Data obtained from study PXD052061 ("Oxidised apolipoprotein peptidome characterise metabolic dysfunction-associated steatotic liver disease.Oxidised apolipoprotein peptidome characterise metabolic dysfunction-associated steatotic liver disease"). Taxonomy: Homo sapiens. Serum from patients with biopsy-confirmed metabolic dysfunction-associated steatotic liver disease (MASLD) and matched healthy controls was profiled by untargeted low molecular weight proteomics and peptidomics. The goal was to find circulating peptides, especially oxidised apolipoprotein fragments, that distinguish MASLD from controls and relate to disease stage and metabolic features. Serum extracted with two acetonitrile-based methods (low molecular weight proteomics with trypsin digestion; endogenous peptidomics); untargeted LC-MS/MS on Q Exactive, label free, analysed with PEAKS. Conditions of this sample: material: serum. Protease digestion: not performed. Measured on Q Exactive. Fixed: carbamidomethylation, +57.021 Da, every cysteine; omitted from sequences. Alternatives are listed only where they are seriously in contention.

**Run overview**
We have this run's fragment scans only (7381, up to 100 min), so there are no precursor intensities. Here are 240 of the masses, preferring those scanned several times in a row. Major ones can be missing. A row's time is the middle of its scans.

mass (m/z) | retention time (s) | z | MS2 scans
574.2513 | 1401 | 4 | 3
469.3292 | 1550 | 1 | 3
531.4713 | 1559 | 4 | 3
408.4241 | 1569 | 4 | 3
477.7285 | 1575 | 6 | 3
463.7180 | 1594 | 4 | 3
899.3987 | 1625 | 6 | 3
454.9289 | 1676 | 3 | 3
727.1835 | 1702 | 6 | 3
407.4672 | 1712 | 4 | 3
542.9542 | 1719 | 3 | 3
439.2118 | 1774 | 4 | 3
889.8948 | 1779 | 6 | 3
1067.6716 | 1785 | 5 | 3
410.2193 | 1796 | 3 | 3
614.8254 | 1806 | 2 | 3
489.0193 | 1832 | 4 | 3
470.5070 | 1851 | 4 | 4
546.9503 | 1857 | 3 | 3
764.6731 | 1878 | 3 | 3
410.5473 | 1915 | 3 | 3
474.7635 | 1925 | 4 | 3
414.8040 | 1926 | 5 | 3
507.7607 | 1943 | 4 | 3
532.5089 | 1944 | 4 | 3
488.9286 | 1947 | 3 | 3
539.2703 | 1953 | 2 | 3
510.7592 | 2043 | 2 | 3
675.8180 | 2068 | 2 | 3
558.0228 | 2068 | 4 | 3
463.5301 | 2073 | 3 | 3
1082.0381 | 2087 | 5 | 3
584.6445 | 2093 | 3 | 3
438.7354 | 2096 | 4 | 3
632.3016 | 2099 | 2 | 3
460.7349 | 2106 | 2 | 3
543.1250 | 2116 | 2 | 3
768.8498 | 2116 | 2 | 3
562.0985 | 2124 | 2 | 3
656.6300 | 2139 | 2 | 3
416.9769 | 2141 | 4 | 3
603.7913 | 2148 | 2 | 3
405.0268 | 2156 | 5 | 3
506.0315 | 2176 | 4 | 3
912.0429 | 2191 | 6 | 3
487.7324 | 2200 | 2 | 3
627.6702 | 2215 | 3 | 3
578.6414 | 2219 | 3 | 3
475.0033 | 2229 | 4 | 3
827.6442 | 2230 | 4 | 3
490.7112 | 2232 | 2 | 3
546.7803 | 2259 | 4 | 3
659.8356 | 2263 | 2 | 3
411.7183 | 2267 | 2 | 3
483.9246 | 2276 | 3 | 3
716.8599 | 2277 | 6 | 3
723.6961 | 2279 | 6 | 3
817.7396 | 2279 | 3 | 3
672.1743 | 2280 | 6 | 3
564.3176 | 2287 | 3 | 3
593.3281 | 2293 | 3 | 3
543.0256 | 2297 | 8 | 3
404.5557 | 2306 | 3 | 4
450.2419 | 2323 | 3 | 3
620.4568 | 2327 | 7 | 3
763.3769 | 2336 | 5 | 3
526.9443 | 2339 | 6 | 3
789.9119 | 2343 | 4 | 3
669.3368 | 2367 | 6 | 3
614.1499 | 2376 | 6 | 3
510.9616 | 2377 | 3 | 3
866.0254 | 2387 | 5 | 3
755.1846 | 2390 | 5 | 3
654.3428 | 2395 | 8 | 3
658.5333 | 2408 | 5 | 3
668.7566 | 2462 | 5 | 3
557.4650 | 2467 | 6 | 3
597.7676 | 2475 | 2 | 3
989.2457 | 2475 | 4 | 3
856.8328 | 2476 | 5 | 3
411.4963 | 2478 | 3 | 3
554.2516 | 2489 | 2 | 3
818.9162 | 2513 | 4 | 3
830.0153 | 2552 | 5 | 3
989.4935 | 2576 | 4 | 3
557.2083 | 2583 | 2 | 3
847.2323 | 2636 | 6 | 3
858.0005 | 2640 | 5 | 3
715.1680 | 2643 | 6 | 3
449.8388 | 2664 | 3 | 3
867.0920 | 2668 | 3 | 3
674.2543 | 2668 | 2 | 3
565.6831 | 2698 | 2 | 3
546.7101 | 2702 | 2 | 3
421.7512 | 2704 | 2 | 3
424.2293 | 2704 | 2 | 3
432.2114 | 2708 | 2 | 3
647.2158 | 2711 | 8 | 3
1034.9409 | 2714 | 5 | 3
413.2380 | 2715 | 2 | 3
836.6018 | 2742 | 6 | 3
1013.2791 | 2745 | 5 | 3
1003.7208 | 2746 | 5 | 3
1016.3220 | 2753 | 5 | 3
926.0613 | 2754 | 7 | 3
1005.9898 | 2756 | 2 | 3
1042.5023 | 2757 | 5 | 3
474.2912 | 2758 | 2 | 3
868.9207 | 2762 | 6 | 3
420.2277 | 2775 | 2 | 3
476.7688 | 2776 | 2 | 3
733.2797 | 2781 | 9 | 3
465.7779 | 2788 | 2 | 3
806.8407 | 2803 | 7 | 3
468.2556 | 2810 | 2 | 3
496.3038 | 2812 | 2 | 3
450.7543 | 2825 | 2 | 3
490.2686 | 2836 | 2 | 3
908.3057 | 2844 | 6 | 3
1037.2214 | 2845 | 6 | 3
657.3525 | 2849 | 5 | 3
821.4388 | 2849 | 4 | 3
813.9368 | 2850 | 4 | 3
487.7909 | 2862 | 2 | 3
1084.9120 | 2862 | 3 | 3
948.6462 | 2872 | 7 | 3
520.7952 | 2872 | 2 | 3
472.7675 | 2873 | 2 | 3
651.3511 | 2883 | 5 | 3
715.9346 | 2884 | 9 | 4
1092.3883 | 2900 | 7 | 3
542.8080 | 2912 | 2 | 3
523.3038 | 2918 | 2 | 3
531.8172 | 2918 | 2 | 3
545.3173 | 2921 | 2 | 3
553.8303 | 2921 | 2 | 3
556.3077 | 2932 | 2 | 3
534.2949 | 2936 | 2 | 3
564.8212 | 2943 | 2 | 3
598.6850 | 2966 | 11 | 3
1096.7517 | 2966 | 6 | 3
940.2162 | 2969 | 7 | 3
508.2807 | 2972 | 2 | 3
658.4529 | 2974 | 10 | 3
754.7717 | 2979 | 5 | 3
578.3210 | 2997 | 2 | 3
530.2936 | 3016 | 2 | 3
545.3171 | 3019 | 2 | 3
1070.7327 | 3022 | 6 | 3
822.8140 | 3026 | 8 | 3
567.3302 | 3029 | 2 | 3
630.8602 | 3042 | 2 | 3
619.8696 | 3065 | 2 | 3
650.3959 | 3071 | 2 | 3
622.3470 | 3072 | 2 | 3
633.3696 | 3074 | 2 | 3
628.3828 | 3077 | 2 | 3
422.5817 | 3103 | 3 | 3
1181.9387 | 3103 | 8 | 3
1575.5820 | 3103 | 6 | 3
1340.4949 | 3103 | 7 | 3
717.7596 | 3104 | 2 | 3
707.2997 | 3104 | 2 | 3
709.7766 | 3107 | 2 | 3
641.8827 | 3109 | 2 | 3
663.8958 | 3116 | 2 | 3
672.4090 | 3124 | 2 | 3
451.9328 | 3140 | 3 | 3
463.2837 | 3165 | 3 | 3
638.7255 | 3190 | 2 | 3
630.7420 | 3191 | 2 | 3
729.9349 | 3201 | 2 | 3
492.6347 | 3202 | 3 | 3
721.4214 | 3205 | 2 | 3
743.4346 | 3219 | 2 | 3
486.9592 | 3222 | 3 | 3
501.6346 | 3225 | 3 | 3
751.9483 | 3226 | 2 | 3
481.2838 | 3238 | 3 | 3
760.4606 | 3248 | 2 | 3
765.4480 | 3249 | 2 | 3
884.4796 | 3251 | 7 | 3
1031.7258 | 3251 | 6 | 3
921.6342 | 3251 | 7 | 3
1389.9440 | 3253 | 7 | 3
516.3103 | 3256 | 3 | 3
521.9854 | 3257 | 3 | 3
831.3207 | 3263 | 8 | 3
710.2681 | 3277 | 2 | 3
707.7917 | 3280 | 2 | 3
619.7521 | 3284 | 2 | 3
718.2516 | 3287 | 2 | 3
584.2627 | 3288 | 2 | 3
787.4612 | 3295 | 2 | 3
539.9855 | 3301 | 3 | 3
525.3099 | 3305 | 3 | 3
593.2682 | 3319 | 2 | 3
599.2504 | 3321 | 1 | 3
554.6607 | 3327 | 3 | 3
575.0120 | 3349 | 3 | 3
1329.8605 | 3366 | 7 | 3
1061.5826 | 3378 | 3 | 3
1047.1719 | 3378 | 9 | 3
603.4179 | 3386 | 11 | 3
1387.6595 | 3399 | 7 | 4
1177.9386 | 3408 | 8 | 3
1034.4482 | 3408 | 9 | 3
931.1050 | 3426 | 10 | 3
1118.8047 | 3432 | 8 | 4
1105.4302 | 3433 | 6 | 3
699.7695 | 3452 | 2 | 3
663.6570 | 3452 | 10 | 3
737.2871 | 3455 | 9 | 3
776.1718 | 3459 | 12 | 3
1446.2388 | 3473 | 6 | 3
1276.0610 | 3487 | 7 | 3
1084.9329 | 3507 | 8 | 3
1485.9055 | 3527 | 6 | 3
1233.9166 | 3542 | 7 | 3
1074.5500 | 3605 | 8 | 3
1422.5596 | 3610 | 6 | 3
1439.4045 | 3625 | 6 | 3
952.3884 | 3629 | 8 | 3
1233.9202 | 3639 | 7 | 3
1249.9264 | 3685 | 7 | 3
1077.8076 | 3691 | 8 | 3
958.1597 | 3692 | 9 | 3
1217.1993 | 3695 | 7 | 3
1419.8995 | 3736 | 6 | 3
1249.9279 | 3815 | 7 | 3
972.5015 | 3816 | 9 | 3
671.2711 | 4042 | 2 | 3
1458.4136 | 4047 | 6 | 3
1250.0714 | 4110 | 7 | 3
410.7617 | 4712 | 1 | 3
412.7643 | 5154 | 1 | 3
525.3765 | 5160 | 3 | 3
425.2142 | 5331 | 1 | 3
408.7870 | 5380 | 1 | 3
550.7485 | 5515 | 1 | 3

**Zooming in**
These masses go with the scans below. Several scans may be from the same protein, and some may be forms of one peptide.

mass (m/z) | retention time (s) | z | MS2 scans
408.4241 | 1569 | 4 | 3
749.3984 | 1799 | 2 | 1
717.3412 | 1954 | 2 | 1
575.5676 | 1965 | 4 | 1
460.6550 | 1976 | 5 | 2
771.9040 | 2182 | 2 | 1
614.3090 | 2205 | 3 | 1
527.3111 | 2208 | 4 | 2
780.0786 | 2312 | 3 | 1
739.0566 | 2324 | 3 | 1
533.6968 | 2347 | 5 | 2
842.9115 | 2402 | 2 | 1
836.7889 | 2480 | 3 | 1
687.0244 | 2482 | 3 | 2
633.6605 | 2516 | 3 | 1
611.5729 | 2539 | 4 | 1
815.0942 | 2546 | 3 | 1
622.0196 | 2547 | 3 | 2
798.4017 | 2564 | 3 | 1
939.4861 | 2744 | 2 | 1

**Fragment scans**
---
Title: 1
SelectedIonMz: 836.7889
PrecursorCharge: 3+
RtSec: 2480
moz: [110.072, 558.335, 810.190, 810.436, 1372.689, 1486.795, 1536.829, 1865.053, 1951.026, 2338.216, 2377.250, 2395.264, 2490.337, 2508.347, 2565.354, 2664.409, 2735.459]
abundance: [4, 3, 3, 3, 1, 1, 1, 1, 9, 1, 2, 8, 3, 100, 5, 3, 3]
Best hit: ISASAEELRQRLAPLAEDVRGNL (0.60)
Peak annotations: [(558.34, "y(5)+"), (1951.03, "b(18)+"), (2377.25, "b(22)+"), (2395.26, "y(22)+"), (2508.35, "parent+")]

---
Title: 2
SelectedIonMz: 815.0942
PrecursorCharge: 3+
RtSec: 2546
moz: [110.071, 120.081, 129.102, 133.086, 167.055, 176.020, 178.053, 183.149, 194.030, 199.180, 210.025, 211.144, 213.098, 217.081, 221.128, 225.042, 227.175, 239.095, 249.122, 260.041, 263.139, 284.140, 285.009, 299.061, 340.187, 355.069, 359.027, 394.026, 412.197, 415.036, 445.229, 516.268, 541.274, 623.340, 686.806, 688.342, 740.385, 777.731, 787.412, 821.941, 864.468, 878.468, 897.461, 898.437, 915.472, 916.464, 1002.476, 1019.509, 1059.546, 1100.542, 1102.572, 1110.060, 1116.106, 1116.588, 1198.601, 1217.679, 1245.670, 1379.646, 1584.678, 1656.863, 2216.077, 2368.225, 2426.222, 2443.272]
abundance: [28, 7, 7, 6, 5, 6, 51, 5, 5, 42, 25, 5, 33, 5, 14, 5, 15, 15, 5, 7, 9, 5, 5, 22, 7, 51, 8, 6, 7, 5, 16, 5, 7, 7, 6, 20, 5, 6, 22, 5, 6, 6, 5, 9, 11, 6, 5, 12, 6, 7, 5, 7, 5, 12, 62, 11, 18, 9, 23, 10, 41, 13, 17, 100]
Best hit: IIGGQKAKMGNFPWQVFTNIHG (0.90)
Peak annotations: [(110.07, "H immonium"), (120.08, "F immonium"), (199.18, "a(2)+"), (213.10, "y(2)+"), (227.18, "b(2)+"), (412.20, "PWQ internal"), (541.27, "y(5)+"), (623.34, "b(12)++"), (688.34, "y(6)+"), (787.41, "y(7)+"), (878.47, "b(16)++"), (897.46, "y(8)-H2O+"), (898.44, "y(8)-NH3+"), (915.47, "y(8)+"), (1059.55, "b(19)++"), (1100.54, "y(20)-NH3++"), (1116.11, "b(20)++"), (1198.60, "y(10)+"), (1217.68, "a(12)+"), (1245.67, "b(12)+"), (1656.86, "b(15)+"), (2368.23, "b(21)+"), (2443.27, "parent+")]

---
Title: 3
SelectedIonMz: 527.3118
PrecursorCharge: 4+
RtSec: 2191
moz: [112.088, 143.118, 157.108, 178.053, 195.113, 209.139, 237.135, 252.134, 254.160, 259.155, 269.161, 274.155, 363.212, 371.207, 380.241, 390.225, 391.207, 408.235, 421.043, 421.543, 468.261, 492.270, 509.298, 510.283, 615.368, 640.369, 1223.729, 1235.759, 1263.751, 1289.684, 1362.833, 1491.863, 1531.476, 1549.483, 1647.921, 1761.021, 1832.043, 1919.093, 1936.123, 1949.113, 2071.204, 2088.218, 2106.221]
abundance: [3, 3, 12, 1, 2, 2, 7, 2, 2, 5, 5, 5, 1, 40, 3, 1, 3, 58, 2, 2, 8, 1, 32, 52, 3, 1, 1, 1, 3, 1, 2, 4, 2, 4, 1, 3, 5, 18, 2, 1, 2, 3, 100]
Best hit: GLSAIRERLGPLVEQGRVR (0.90)
Peak annotations: [(112.09, "R-NH3 immonium"), (143.12, "a(2)+"), (157.11, "y(1)-H2O+"), (615.37, "y(5)+"), (1223.73, "y(11)+"), (1235.76, "a(12)+"), (1263.75, "b(12)+"), (1362.83, "b(13)+"), (1491.86, "b(14)+"), (1761.02, "y(15)-NH3+"), (1832.04, "y(16)-NH3+"), (1919.09, "y(17)-NH3+"), (1936.12, "y(17)+"), (2106.22, "parent+")]

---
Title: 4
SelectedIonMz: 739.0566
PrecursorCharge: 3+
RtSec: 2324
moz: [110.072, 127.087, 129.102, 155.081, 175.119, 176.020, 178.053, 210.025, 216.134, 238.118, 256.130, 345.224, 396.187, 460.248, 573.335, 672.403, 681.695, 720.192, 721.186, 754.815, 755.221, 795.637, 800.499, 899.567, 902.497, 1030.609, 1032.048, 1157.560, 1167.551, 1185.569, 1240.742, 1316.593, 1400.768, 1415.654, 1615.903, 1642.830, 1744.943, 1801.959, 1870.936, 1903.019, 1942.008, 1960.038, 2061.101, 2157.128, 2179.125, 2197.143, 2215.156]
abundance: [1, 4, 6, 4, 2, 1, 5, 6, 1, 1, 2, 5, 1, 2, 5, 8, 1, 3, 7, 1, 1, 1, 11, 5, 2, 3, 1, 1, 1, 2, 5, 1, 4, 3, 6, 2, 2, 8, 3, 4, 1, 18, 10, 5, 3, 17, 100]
Best hit: GPTGTGESKCPLMVKVLDAVR (0.99)
Peak annotations: [(127.09, "a(2)+"), (155.08, "b(2)+"), (175.12, "y(1)+"), (216.13, "SK internal"), (238.12, "b(3)-H2O+"), (256.13, "b(3)+"), (345.22, "y(3)+"), (396.19, "b(5)-H2O+"), (460.25, "y(4)+"), (573.34, "y(5)+"), (672.40, "y(6)+"), (800.50, "y(7)+"), (899.57, "y(8)+"), (1030.61, "y(9)+"), (1157.56, "a(12)+"), (1167.55, "b(12)-H2O+"), (1185.57, "b(12)+"), (1240.74, "y(11)+"), (1316.59, "b(13)+"), (1400.77, "y(12)+"), (1415.65, "b(14)+"), (1615.90, "y(14)+"), (1642.83, "b(16)+"), (1744.94, "y(15)+"), (1801.96, "y(16)+"), (1870.94, "b(18)+"), (1903.02, "y(17)+"), (1960.04, "y(18)+"), (2061.10, "y(19)+"), (2215.16, "parent+")]

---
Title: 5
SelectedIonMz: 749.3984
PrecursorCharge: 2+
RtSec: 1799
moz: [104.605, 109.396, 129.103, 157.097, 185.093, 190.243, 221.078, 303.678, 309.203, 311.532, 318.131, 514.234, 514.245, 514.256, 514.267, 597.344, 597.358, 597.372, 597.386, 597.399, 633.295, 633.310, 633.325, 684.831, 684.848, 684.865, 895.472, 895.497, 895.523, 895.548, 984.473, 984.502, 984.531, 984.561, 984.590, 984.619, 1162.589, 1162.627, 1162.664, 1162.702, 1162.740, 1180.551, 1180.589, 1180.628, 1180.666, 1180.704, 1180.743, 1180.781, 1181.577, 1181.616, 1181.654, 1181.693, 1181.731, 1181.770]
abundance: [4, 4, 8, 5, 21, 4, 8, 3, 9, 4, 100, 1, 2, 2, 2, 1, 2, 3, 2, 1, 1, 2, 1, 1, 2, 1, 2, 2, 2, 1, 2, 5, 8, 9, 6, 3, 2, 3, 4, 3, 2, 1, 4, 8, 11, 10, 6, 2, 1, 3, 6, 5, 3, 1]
Best hit: KVQAAVGTSAAPVPSD (0.90)
Peak annotations: [(129.10, "VG-CO internal"), (157.10, "VG internal"), (185.09, "PS internal"), (221.08, "y(2)+"), (318.13, "y(3)+"), (514.26, "y(5)+"), (597.37, "b(6)+"), (895.50, "b(10)-H2O+"), (984.56, "b(11)+"), (1162.66, "b(13)-H2O+"), (1180.67, "b(13)+")]

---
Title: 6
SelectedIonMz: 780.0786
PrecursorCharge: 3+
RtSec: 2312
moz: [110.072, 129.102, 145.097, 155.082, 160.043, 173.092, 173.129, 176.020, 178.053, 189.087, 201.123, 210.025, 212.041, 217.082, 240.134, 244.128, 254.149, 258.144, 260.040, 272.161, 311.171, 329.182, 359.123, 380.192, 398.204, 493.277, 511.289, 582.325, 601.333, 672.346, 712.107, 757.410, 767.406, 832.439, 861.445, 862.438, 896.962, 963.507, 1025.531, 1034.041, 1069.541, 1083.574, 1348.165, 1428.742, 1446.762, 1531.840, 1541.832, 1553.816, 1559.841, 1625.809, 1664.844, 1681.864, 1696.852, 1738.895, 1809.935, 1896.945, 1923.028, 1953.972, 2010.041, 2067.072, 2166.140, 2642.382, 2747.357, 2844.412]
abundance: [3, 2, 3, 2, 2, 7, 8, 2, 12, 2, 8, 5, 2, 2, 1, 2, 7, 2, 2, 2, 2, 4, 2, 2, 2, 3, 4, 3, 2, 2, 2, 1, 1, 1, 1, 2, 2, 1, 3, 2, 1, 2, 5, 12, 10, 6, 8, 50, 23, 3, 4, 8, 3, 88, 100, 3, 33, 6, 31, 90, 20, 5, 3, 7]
Best hit: ATVGSLAGQPLQERAQAWGERL (0.90)
Peak annotations: [(145.10, "a(2)+"), (155.08, "b(2)-H2O+"), (173.09, "b(2)+"), (173.13, "TV-CO internal"), (201.12, "TV internal"), (240.13, "TVG-H2O internal"), (244.13, "VGS internal"), (254.15, "b(3)-H2O+"), (258.14, "TVG internal"), (272.16, "b(3)+"), (311.17, "b(4)-H2O+"), (329.18, "b(4)+"), (398.20, "b(5)-H2O+"), (511.29, "b(6)-H2O+"), (582.33, "b(7)-H2O+"), (672.35, "y(11)++"), (767.41, "b(9)-H2O+"), (832.44, "y(14)-H2O++"), (861.45, "y(15)-NH3++"), (896.96, "y(16)-NH3++"), (1025.53, "y(19)-NH3++"), (1034.04, "y(19)++"), (1083.57, "y(20)++"), (1553.82, "y(13)+"), (1664.84, "y(14)-NH3+"), (1681.86, "y(14)+"), (1738.90, "y(15)+"), (1809.94, "y(16)+"), (1923.03, "y(17)+"), (2010.04, "y(18)+"), (2067.07, "y(19)+"), (2166.14, "y(20)+")]

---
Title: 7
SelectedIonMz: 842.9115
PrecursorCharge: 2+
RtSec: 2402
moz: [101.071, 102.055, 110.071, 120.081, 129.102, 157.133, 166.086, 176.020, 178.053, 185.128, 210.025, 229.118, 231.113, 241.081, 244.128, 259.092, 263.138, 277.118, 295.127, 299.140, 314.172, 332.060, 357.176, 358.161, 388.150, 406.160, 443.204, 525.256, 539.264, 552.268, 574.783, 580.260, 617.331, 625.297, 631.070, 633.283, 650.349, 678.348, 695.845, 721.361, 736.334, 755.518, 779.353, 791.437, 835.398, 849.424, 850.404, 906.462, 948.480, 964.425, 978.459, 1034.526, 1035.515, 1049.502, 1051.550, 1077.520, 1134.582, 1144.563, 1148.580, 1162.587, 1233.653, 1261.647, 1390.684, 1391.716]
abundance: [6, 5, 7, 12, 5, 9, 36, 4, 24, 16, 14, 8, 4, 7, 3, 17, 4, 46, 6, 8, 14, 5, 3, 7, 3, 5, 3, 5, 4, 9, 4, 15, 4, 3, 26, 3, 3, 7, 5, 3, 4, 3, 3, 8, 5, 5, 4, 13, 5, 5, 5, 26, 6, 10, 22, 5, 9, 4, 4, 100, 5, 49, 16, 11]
Best hit: LAELGGHLDQQVEEF (0.99)
Peak annotations: [(101.07, "Q immonium"), (102.06, "E immonium"), (110.07, "H immonium"), (120.08, "F immonium"), (157.13, "a(2)+"), (166.09, "y(1)+"), (185.13, "b(2)+"), (229.12, "LD internal"), (241.08, "EE-H2O internal"), (259.09, "EE internal"), (277.12, "y(2)-H2O+"), (295.13, "y(2)+"), (314.17, "b(3)+"), (357.18, "LDQ internal"), (358.16, "VEE internal"), (406.16, "y(3)-H2O+"), (633.28, "y(5)-H2O+"), (678.35, "b(7)+"), (695.85, "b(13)++"), (779.35, "y(6)+"), (791.44, "b(8)+"), (906.46, "b(9)+"), (1034.53, "b(10)+"), (1134.58, "a(11)+"), (1144.56, "b(11)-H2O+"), (1162.59, "b(11)+"), (1233.65, "a(12)+"), (1261.65, "b(12)+"), (1390.68, "b(13)+")]

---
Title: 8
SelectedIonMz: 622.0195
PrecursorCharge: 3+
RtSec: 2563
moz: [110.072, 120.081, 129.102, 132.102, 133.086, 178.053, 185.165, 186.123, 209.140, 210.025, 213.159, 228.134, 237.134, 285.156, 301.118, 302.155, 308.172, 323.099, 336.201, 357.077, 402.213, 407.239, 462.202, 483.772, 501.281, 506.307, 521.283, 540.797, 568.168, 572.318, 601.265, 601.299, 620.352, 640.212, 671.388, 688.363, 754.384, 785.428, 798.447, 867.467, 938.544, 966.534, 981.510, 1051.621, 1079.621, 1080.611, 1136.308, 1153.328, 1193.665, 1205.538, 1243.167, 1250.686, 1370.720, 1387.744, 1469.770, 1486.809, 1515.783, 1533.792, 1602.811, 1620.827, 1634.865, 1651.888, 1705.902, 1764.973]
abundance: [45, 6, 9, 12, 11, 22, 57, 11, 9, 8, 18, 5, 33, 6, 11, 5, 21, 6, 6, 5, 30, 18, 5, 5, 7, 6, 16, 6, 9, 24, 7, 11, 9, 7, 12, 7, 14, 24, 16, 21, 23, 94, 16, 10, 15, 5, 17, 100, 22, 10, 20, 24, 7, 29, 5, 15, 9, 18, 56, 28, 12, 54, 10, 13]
Best hit: VLDAVRGSPAINVAVHVF (0.99)
Peak annotations: [(110.07, "H immonium"), (120.08, "F immonium"), (185.17, "a(2)+"), (213.16, "b(2)+"), (285.16, "NVA internal"), (308.17, "AVH internal"), (336.20, "VHV internal"), (402.21, "y(3)+"), (407.24, "VAVH internal"), (483.77, "b(10)++"), (501.28, "y(4)+"), (572.32, "y(5)+"), (671.39, "y(6)+"), (785.43, "y(7)+"), (798.45, "b(8)+"), (938.54, "a(10)+"), (966.53, "b(10)+"), (1051.62, "a(11)+"), (1079.62, "b(11)+"), (1193.67, "b(12)+"), (1634.87, "y(16)-NH3+"), (1651.89, "y(16)+"), (1764.97, "y(17)+")]

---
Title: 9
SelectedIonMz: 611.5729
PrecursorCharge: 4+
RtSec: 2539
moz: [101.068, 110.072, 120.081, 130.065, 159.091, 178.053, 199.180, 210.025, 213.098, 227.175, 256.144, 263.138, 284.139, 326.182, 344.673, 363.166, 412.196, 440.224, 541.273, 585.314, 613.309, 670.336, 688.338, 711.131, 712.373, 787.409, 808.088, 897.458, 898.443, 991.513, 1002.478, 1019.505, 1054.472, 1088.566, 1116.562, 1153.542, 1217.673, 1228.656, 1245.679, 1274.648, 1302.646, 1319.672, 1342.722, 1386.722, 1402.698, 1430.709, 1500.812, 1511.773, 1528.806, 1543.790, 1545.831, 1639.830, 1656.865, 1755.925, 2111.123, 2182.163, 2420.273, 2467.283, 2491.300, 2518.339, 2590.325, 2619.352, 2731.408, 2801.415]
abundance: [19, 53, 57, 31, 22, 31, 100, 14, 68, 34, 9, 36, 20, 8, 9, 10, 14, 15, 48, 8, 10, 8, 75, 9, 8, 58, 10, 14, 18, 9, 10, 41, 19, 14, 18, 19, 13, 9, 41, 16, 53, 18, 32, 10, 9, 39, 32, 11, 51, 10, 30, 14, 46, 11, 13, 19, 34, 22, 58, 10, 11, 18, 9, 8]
Same neutral mass as scan 2, in a different charge state and at about the same time. Recurring here: that scan's b(2)+, b(12)+, b(15)+, y(2)+, y(5)+, y(6)+ and y(7)+.
Best hit: IIGGQKAKMGNFPWQVFTNIHG (0.90)
Peak annotations: [(110.07, "H immonium"), (120.08, "F immonium"), (159.09, "W immonium"), (199.18, "a(2)+"), (213.10, "y(2)+"), (227.18, "b(2)+"), (256.14, "PW-CO internal"), (284.14, "PW internal"), (326.18, "y(3)+"), (344.67, "y(6)++"), (363.17, "FTN internal"), (412.20, "PWQ internal"), (440.22, "y(4)+"), (541.27, "y(5)+"), (670.34, "y(6)-H2O+"), (688.34, "y(6)+"), (787.41, "y(7)+"), (897.46, "y(8)-H2O+"), (898.44, "y(8)-NH3+"), (1217.67, "a(12)+"), (1228.66, "b(12)-NH3+"), (1245.68, "b(12)+"), (1342.72, "b(13)+"), (1500.81, "a(14)+"), (1511.77, "b(14)-NH3+"), (1528.81, "b(14)+"), (1639.83, "b(15)-NH3+"), (1656.87, "b(15)+"), (1755.93, "b(16)+")]

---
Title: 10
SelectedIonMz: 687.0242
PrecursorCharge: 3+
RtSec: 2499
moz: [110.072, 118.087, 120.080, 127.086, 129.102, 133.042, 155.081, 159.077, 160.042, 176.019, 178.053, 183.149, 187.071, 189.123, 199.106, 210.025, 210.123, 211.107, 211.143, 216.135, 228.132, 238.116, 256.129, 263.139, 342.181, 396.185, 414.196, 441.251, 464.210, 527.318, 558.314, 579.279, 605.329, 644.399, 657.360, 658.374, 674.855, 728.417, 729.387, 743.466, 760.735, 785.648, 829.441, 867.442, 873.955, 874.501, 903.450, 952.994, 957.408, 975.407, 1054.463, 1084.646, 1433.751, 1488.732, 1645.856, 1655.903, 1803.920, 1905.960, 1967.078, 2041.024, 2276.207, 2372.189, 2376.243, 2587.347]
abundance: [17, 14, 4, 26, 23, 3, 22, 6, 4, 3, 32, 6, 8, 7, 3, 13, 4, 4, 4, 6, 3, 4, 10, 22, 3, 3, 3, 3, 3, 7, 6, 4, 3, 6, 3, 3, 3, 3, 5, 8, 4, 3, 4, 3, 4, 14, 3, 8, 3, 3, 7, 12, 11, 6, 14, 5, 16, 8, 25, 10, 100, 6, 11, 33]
Against scan 4, this peptide measures about 156.10 Da lighter. Recurring here: scan 4's b(2)+ and b(3)+. Moved by the same mass: scan 4's y(3)+ to 189.12 (y(2)+ here), y(7)+ to 644.40 (y(6)+ here), y(8)+ to 743.47 (y(7)+ here), y(9)+ to 874.50 (y(8)+ here), y(11)+ to 1084.65 (y(10)+ here).
Best hit: GPTGTGESKCPLMVKVLDAV (0.99)
Peak annotations: [(118.09, "y(1)+"), (127.09, "a(2)+"), (133.04, "C(cam) immonium"), (155.08, "b(2)+"), (189.12, "y(2)+"), (228.13, "a(3)+"), (238.12, "b(3)-H2O+"), (256.13, "b(3)+"), (342.18, "PLM internal"), (396.19, "b(5)-H2O+"), (414.20, "b(5)+"), (441.25, "PLMV internal"), (644.40, "y(6)+"), (743.47, "y(7)+"), (873.96, "y(16)++"), (874.50, "y(8)+"), (952.99, "y(18)++"), (957.41, "b(10)-H2O+"), (975.41, "b(10)+"), (1054.46, "b(11)-H2O+"), (1084.65, "y(10)+"), (1645.86, "y(15)+"), (1803.92, "y(17)+")]

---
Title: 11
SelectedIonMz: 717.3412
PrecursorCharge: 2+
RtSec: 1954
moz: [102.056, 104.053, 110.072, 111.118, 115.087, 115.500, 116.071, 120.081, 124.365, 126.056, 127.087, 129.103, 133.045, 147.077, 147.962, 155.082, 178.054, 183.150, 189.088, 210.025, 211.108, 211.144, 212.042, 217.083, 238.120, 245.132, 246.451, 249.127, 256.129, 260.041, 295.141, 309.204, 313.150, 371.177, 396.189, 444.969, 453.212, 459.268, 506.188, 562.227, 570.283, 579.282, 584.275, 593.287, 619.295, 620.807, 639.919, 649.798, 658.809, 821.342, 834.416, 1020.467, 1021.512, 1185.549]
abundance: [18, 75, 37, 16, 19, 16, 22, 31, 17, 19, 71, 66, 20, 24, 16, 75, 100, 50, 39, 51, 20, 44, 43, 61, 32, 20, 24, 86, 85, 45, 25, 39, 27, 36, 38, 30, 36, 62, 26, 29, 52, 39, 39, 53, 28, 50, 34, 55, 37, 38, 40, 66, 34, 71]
Against scan 10, this peptide measures about 625.38 Da lighter. Recurring here: scan 10's b(2)+ and b(3)+. Moved by the same mass: scan 10's y(10)+ to 459.27 (y(4)+ here), y(15)+ to 1020.47 (y(9)+ here).
Best hit: GPTGTGESKCPLMV (0.99)
Peak annotations: [(102.06, "E immonium"), (104.05, "M immonium"), (127.09, "a(2)+"), (155.08, "b(2)+"), (183.15, "PL-CO internal"), (189.09, "ES-CO internal"), (211.14, "PL internal"), (217.08, "ES internal"), (238.12, "b(3)-H2O+"), (245.13, "LM internal"), (249.13, "y(2)+"), (256.13, "b(3)+"), (295.14, "b(4)-H2O+"), (313.15, "b(4)+"), (371.18, "CPL internal"), (396.19, "b(5)-H2O+"), (453.21, "b(6)-H2O+"), (459.27, "y(4)+"), (584.28, "b(12)-H2O++"), (593.29, "b(12)++"), (619.30, "y(5)+"), (649.80, "b(13)-H2O++"), (658.81, "b(13)++"), (834.42, "y(7)+"), (1020.47, "y(9)+"), (1185.55, "b(12)+")]

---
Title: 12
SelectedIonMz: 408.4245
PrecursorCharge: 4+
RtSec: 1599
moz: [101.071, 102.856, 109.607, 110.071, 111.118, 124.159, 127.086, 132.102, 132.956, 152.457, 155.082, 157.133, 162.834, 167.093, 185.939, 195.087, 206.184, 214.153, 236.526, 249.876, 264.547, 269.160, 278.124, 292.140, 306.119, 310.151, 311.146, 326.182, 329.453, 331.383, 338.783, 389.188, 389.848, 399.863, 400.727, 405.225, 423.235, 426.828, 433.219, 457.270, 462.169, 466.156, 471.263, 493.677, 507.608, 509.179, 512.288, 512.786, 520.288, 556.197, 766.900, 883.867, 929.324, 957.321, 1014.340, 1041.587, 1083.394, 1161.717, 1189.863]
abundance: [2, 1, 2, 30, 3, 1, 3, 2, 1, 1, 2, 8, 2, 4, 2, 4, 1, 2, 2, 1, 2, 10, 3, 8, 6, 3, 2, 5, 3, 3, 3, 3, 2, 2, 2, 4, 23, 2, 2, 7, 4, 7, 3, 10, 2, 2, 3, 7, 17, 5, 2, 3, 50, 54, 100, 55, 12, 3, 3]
Best hit: (pyro)-QGHCCHGHGPPPGHL (0.99)
Peak annotations: [(101.07, "Q immonium"), (110.07, "H immonium"), (127.09, "GP-CO internal"), (132.10, "y(1)+"), (155.08, "GP internal"), (167.09, "GH-CO internal"), (195.09, "GH internal"), (269.16, "y(2)+"), (278.12, "a(3)+"), (292.14, "HGP internal"), (306.12, "b(3)+"), (326.18, "y(3)+"), (338.78, "b(9)+++"), (405.23, "y(4)-H2O+"), (423.24, "y(4)+"), (520.29, "y(5)+"), (556.20, "b(10)++"), (929.32, "a(8)+"), (957.32, "b(8)+"), (1014.34, "b(9)+")]

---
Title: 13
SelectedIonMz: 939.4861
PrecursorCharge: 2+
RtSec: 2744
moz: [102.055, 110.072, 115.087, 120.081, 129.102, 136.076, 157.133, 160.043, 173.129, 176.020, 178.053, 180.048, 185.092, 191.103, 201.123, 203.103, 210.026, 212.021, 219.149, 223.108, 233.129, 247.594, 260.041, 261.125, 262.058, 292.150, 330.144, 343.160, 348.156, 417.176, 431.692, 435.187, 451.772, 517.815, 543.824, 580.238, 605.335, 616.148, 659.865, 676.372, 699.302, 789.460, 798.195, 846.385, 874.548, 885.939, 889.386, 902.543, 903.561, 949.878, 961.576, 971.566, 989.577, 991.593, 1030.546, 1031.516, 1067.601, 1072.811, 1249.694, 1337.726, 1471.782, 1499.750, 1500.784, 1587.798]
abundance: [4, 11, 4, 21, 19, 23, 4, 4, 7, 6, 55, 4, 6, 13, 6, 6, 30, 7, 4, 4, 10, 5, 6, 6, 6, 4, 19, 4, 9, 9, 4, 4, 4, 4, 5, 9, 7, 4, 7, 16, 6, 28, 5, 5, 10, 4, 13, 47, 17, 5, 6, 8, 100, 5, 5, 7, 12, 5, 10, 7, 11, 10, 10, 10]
Best hit: RYTIAALLSPYSYSTTA (0.99)
Peak annotations: [(136.08, "Y immonium"), (173.13, "LS-CO internal"), (185.09, "SP internal"), (191.10, "y(2)+"), (201.12, "LS internal"), (203.10, "TT internal"), (233.13, "PY-CO internal"), (261.13, "PY internal"), (292.15, "y(3)+"), (330.14, "SPY-H2O internal"), (348.16, "SPY internal"), (435.19, "SPYS internal"), (451.77, "b(8)++"), (543.82, "b(10)++"), (605.34, "b(5)+"), (659.87, "b(12)-H2O++"), (676.37, "b(6)+"), (699.30, "PYSYST internal"), (789.46, "b(7)+"), (874.55, "a(8)+"), (885.94, "b(16)-H2O++"), (889.39, "y(8)+"), (902.54, "b(8)+"), (961.58, "a(9)+"), (971.57, "b(9)-H2O+"), (989.58, "b(9)+"), (1249.69, "b(11)+")]

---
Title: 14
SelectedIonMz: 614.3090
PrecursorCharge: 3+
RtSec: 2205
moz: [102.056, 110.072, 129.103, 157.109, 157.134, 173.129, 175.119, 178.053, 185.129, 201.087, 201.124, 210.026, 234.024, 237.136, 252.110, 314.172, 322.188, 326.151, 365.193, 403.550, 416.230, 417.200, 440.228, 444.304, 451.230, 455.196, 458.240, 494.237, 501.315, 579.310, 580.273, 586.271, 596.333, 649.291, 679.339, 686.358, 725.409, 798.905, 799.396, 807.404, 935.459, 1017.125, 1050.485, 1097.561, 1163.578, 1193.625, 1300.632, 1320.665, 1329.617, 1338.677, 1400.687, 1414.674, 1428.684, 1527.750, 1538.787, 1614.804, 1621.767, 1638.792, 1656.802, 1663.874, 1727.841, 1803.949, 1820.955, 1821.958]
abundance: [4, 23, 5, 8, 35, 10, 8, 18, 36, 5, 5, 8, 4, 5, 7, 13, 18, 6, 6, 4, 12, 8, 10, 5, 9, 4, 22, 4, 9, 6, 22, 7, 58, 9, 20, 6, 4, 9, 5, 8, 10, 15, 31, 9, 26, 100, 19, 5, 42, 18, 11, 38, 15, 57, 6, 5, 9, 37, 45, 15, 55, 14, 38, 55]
Against scan 7, the neutral mass is about 156.10 Da heavier. The peaks in common include that scan's b(2)+ and b(3)+. Shifted by that mass: scan 7's y(1)+ to 322.19 (y(2)+ here), y(2)+ to 451.23 (y(3)+ here), y(6)+ to 935.46 (y(7)+ here).
Best hit: LAELGGHLDQQVEEFR (0.99)
Peak annotations: [(102.06, "E immonium"), (110.07, "H immonium"), (157.11, "y(1)-H2O+"), (157.13, "a(2)+"), (175.12, "y(1)+"), (185.13, "b(2)+"), (201.09, "AE internal"), (252.11, "GGH internal"), (314.17, "b(3)+"), (322.19, "y(2)+"), (365.19, "LGGH internal"), (451.23, "y(3)+"), (494.24, "HLDQ internal"), (580.27, "y(4)+"), (679.34, "y(5)+"), (807.40, "y(6)+"), (935.46, "y(7)+"), (1050.49, "y(8)+"), (1163.58, "y(9)+"), (1300.63, "y(10)+"), (1414.67, "y(12)+"), (1527.75, "y(13)+"), (1638.79, "y(14)-H2O+"), (1656.80, "y(14)+"), (1727.84, "y(15)+")]

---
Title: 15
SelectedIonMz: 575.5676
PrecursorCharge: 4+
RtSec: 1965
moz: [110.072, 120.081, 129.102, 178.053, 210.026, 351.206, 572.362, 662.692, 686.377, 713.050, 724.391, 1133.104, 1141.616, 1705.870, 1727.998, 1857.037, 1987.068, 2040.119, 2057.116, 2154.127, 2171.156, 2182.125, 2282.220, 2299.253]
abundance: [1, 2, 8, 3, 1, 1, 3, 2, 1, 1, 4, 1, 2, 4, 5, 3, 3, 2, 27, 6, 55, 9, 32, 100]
Best hit: KNAEELKARISASAEELRQR (0.90)
Peak annotations: [(351.21, "y(5)++"), (572.36, "y(4)+"), (662.69, "y(17)+++"), (686.38, "y(18)+++"), (724.39, "y(19)+++"), (1728.00, "y(15)+"), (1857.04, "y(16)+"), (2057.12, "y(18)+"), (2154.13, "y(19)-NH3+"), (2171.16, "y(19)+"), (2299.25, "parent+")]

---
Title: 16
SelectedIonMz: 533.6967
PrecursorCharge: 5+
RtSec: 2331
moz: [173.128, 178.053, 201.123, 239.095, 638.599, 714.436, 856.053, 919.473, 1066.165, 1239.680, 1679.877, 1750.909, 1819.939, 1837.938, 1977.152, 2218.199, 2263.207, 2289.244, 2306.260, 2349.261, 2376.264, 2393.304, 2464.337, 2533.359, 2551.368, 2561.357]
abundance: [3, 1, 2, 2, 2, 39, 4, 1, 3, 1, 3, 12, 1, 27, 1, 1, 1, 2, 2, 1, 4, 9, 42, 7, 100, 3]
Best hit: ISASAEELRQRLAPLAEDVRGNLR (0.90)
Peak annotations: [(173.13, "a(2)+"), (201.12, "b(2)+"), (714.44, "y(6)+"), (1239.68, "y(11)+"), (1977.15, "y(17)+"), (2218.20, "y(19)-NH3+"), (2263.21, "b(21)+"), (2289.24, "y(20)-NH3+"), (2306.26, "y(20)+"), (2376.26, "y(21)-NH3+"), (2393.30, "y(21)+"), (2464.34, "y(22)+"), (2533.36, "y(23)-H2O+"), (2551.37, "y(23)+")]

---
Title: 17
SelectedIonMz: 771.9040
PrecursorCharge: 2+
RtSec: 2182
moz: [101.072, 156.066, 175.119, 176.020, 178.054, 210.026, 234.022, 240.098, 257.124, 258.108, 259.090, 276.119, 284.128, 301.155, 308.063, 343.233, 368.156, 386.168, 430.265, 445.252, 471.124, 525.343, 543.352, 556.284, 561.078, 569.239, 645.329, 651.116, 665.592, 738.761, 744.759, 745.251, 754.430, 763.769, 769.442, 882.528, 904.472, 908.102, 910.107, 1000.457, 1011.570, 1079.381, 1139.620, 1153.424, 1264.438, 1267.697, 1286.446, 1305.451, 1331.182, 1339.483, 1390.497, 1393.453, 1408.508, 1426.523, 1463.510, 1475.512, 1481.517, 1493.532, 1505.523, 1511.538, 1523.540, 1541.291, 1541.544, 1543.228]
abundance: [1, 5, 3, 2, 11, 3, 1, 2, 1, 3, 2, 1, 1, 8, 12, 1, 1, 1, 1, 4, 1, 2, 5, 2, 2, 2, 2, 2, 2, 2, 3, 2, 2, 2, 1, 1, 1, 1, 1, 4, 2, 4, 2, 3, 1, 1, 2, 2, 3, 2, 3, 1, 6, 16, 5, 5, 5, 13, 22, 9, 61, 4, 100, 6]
Best hit: KTLSLPELEQQQE (0.90)
Peak annotations: [(101.07, "Q immonium"), (258.11, "y(2)-H2O+"), (259.09, "y(2)-NH3+"), (276.12, "y(2)+"), (343.23, "b(3)+"), (386.17, "y(3)-H2O+"), (430.27, "b(4)+"), (525.34, "b(5)-H2O+"), (543.35, "b(5)+"), (769.44, "b(7)+"), (882.53, "b(8)+"), (1000.46, "y(8)+"), (1011.57, "b(9)+"), (1139.62, "b(10)+"), (1267.70, "b(11)+")]

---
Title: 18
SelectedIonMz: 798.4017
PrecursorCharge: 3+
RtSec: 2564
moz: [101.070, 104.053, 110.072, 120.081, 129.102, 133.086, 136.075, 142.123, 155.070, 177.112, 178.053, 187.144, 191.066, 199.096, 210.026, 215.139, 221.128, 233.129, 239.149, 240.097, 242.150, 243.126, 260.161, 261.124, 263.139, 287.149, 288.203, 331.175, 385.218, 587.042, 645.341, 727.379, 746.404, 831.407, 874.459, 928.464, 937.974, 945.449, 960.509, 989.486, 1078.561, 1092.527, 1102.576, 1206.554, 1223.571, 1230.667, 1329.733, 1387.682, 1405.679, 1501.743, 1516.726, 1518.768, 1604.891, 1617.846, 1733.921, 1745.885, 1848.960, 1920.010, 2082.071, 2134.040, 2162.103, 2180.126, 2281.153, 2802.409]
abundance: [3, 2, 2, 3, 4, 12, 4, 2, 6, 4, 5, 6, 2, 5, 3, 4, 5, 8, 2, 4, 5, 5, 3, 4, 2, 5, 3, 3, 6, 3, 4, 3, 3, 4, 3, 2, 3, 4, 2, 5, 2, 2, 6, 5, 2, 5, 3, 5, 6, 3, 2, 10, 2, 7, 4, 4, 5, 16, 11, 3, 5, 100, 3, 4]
Best hit: RVEPYGENFNKALVQQMEQL (0.99)
Peak annotations: [(101.07, "Q immonium"), (104.05, "M immonium"), (120.08, "F immonium"), (136.08, "Y immonium"), (233.13, "b(4)-NH3++"), (239.15, "b(2)-NH3+"), (242.15, "y(2)-H2O+"), (260.16, "y(2)+"), (385.22, "b(3)+"), (645.34, "b(5)+"), (831.41, "b(7)+"), (928.46, "b(16)-H2O++"), (945.45, "b(8)+"), (1092.53, "b(9)+"), (1206.55, "b(10)+"), (1387.68, "b(12)-H2O+"), (1405.68, "b(12)+"), (1501.74, "b(13)-NH3+"), (1518.77, "b(13)+"), (1617.85, "b(14)+"), (1745.89, "b(15)+"), (2134.04, "b(18)+")]

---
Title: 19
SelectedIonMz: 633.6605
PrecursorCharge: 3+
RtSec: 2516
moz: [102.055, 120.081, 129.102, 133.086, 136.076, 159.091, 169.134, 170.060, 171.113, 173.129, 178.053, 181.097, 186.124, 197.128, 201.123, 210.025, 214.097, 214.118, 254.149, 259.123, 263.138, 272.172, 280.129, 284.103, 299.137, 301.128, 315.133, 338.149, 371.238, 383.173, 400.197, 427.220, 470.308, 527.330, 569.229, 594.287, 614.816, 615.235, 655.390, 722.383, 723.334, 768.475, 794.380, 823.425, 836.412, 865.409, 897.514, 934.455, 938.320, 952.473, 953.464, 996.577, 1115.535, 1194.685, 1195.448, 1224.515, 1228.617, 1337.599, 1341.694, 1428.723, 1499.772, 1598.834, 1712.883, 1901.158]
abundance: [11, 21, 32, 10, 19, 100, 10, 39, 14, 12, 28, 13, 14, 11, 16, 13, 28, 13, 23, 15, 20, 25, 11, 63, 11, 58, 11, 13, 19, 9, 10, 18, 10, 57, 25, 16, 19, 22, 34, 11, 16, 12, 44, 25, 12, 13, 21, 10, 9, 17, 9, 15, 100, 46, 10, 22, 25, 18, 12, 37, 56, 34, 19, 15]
Best hit: WNVASLIYETKGEKNF (0.99)
Peak annotations: [(102.06, "E immonium"), (120.08, "F immonium"), (136.08, "Y immonium"), (159.09, "W immonium"), (171.11, "VA internal"), (173.13, "SL-CO internal"), (186.12, "KG internal"), (201.12, "SL internal"), (214.12, "NV internal"), (280.13, "y(2)+"), (284.10, "b(2)-NH3+"), (301.13, "b(2)+"), (383.17, "b(3)-NH3+"), (400.20, "b(3)+"), (594.29, "y(5)+"), (614.82, "y(10)++"), (722.38, "y(6)+"), (823.43, "y(7)+"), (934.46, "y(8)-H2O+"), (952.47, "y(8)+"), (1115.54, "y(9)+"), (1228.62, "y(10)+"), (1341.69, "y(11)+"), (1428.72, "y(12)+"), (1499.77, "y(13)+"), (1598.83, "y(14)+"), (1712.88, "y(15)+")]

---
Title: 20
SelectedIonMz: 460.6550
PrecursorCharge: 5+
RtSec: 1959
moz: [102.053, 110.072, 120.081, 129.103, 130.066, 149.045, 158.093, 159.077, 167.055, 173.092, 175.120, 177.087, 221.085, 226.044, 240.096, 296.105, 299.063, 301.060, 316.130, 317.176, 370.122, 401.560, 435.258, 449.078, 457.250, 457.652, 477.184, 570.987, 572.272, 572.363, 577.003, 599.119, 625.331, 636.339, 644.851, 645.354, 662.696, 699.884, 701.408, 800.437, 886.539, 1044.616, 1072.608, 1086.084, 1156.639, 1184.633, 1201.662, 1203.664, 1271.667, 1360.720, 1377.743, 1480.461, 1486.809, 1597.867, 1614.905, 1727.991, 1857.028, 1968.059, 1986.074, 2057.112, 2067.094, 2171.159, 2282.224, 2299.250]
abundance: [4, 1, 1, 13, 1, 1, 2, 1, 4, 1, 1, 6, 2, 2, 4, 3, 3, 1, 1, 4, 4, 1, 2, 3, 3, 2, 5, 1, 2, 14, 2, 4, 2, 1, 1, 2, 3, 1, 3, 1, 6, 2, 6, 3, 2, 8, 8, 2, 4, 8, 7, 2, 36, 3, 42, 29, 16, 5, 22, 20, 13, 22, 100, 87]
Same neutral mass as scan 15, in a different charge state and at about the same time. Recurring here: that scan's y(4)+, y(15)+, y(16)+, y(17)+++, y(18)+ and y(19)+.
Best hit: KNAEELKARISASAEELRQR (0.99)
Peak annotations: [(158.09, "y(1)-NH3+"), (175.12, "y(1)+"), (457.25, "parent-NH3^5"), (572.27, "b(5)+"), (572.36, "y(4)+"), (662.70, "y(17)+++"), (699.88, "b(13)++"), (701.41, "y(5)+"), (1086.08, "y(19)++"), (1486.81, "y(13)+"), (1597.87, "y(14)-NH3+"), (1614.91, "y(14)+"), (1727.99, "y(15)+"), (1857.03, "y(16)+"), (1968.06, "y(17)-H2O+"), (1986.07, "y(17)+"), (2057.11, "y(18)+"), (2171.16, "y(19)+"), (2299.25, "parent+")]

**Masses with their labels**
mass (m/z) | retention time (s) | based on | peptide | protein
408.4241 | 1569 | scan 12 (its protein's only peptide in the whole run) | (pyro)-QGHCCHGHGPPPGHL | HRG (rests on one peptide)
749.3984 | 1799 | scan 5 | KVQAAVGTSAAPVPSD | APOE
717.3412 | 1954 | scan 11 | GPTGTGESKCPLMV | TTR
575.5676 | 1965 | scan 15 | KNAEELKARISASAEELRQR | APOA4
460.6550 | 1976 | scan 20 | KNAEELKARISASAEELRQR | APOA4
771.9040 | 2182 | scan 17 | KTLSLPELEQQQE | APOA4
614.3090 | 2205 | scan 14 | LAELGGHLDQQVEEFR | APOA4
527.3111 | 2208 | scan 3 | GLSAIRERLGPLVEQGRVR | APOE
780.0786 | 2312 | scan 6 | ATVGSLAGQPLQERAQAWGERL | APOE
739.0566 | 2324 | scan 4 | GPTGTGESKCPLMVKVLDAVR | TTR
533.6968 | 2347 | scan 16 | ISASAEELRQRLAPLAEDVRGNLR | APOA4
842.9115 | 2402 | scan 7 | LAELGGHLDQQVEEF | APOA4
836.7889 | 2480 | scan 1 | ISASAEELRQRLAPLAEDVRGNL (uncertain) | APOA4, if the peptide is right
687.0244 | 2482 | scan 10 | GPTGTGESKCPLMVKVLDAV | TTR
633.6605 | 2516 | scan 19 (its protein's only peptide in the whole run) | WNVASLIYETKGEKNF | C9 (rests on one peptide)
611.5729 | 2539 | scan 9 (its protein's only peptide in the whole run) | IIGGQKAKMGNFPWQVFTNIHG | C1R (rests on one peptide)
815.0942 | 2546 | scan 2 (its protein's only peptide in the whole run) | IIGGQKAKMGNFPWQVFTNIHG | C1R (rests on one peptide)
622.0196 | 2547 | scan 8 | VLDAVRGSPAINVAVHVF | TTR
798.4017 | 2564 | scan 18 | RVEPYGENFNKALVQQMEQL | APOA4
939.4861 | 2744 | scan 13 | RYTIAALLSPYSYSTTA | TTR

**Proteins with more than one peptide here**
- Scans 3, 5 and 6: 3 peptides of Apolipoprotein E (APOE, P02649). These scans cover residues 191-209, 211-232 and 300-315 of its 317 residues.
- Scans 4, 8, 10, 11 and 13: 5 peptides of Transthyretin (TTR, P02766). These scans cover residues 21-53 and 124-140 of its 147 residues.
- Scans 7, 14, 15, 16, 17, 18 and 20: 6 peptides of Apolipoprotein A-IV (APOA4, P06727). These scans cover residues 247-279, 289-304, 306-325 and 366-378 of its 396 residues. Scan 1 may belong here too.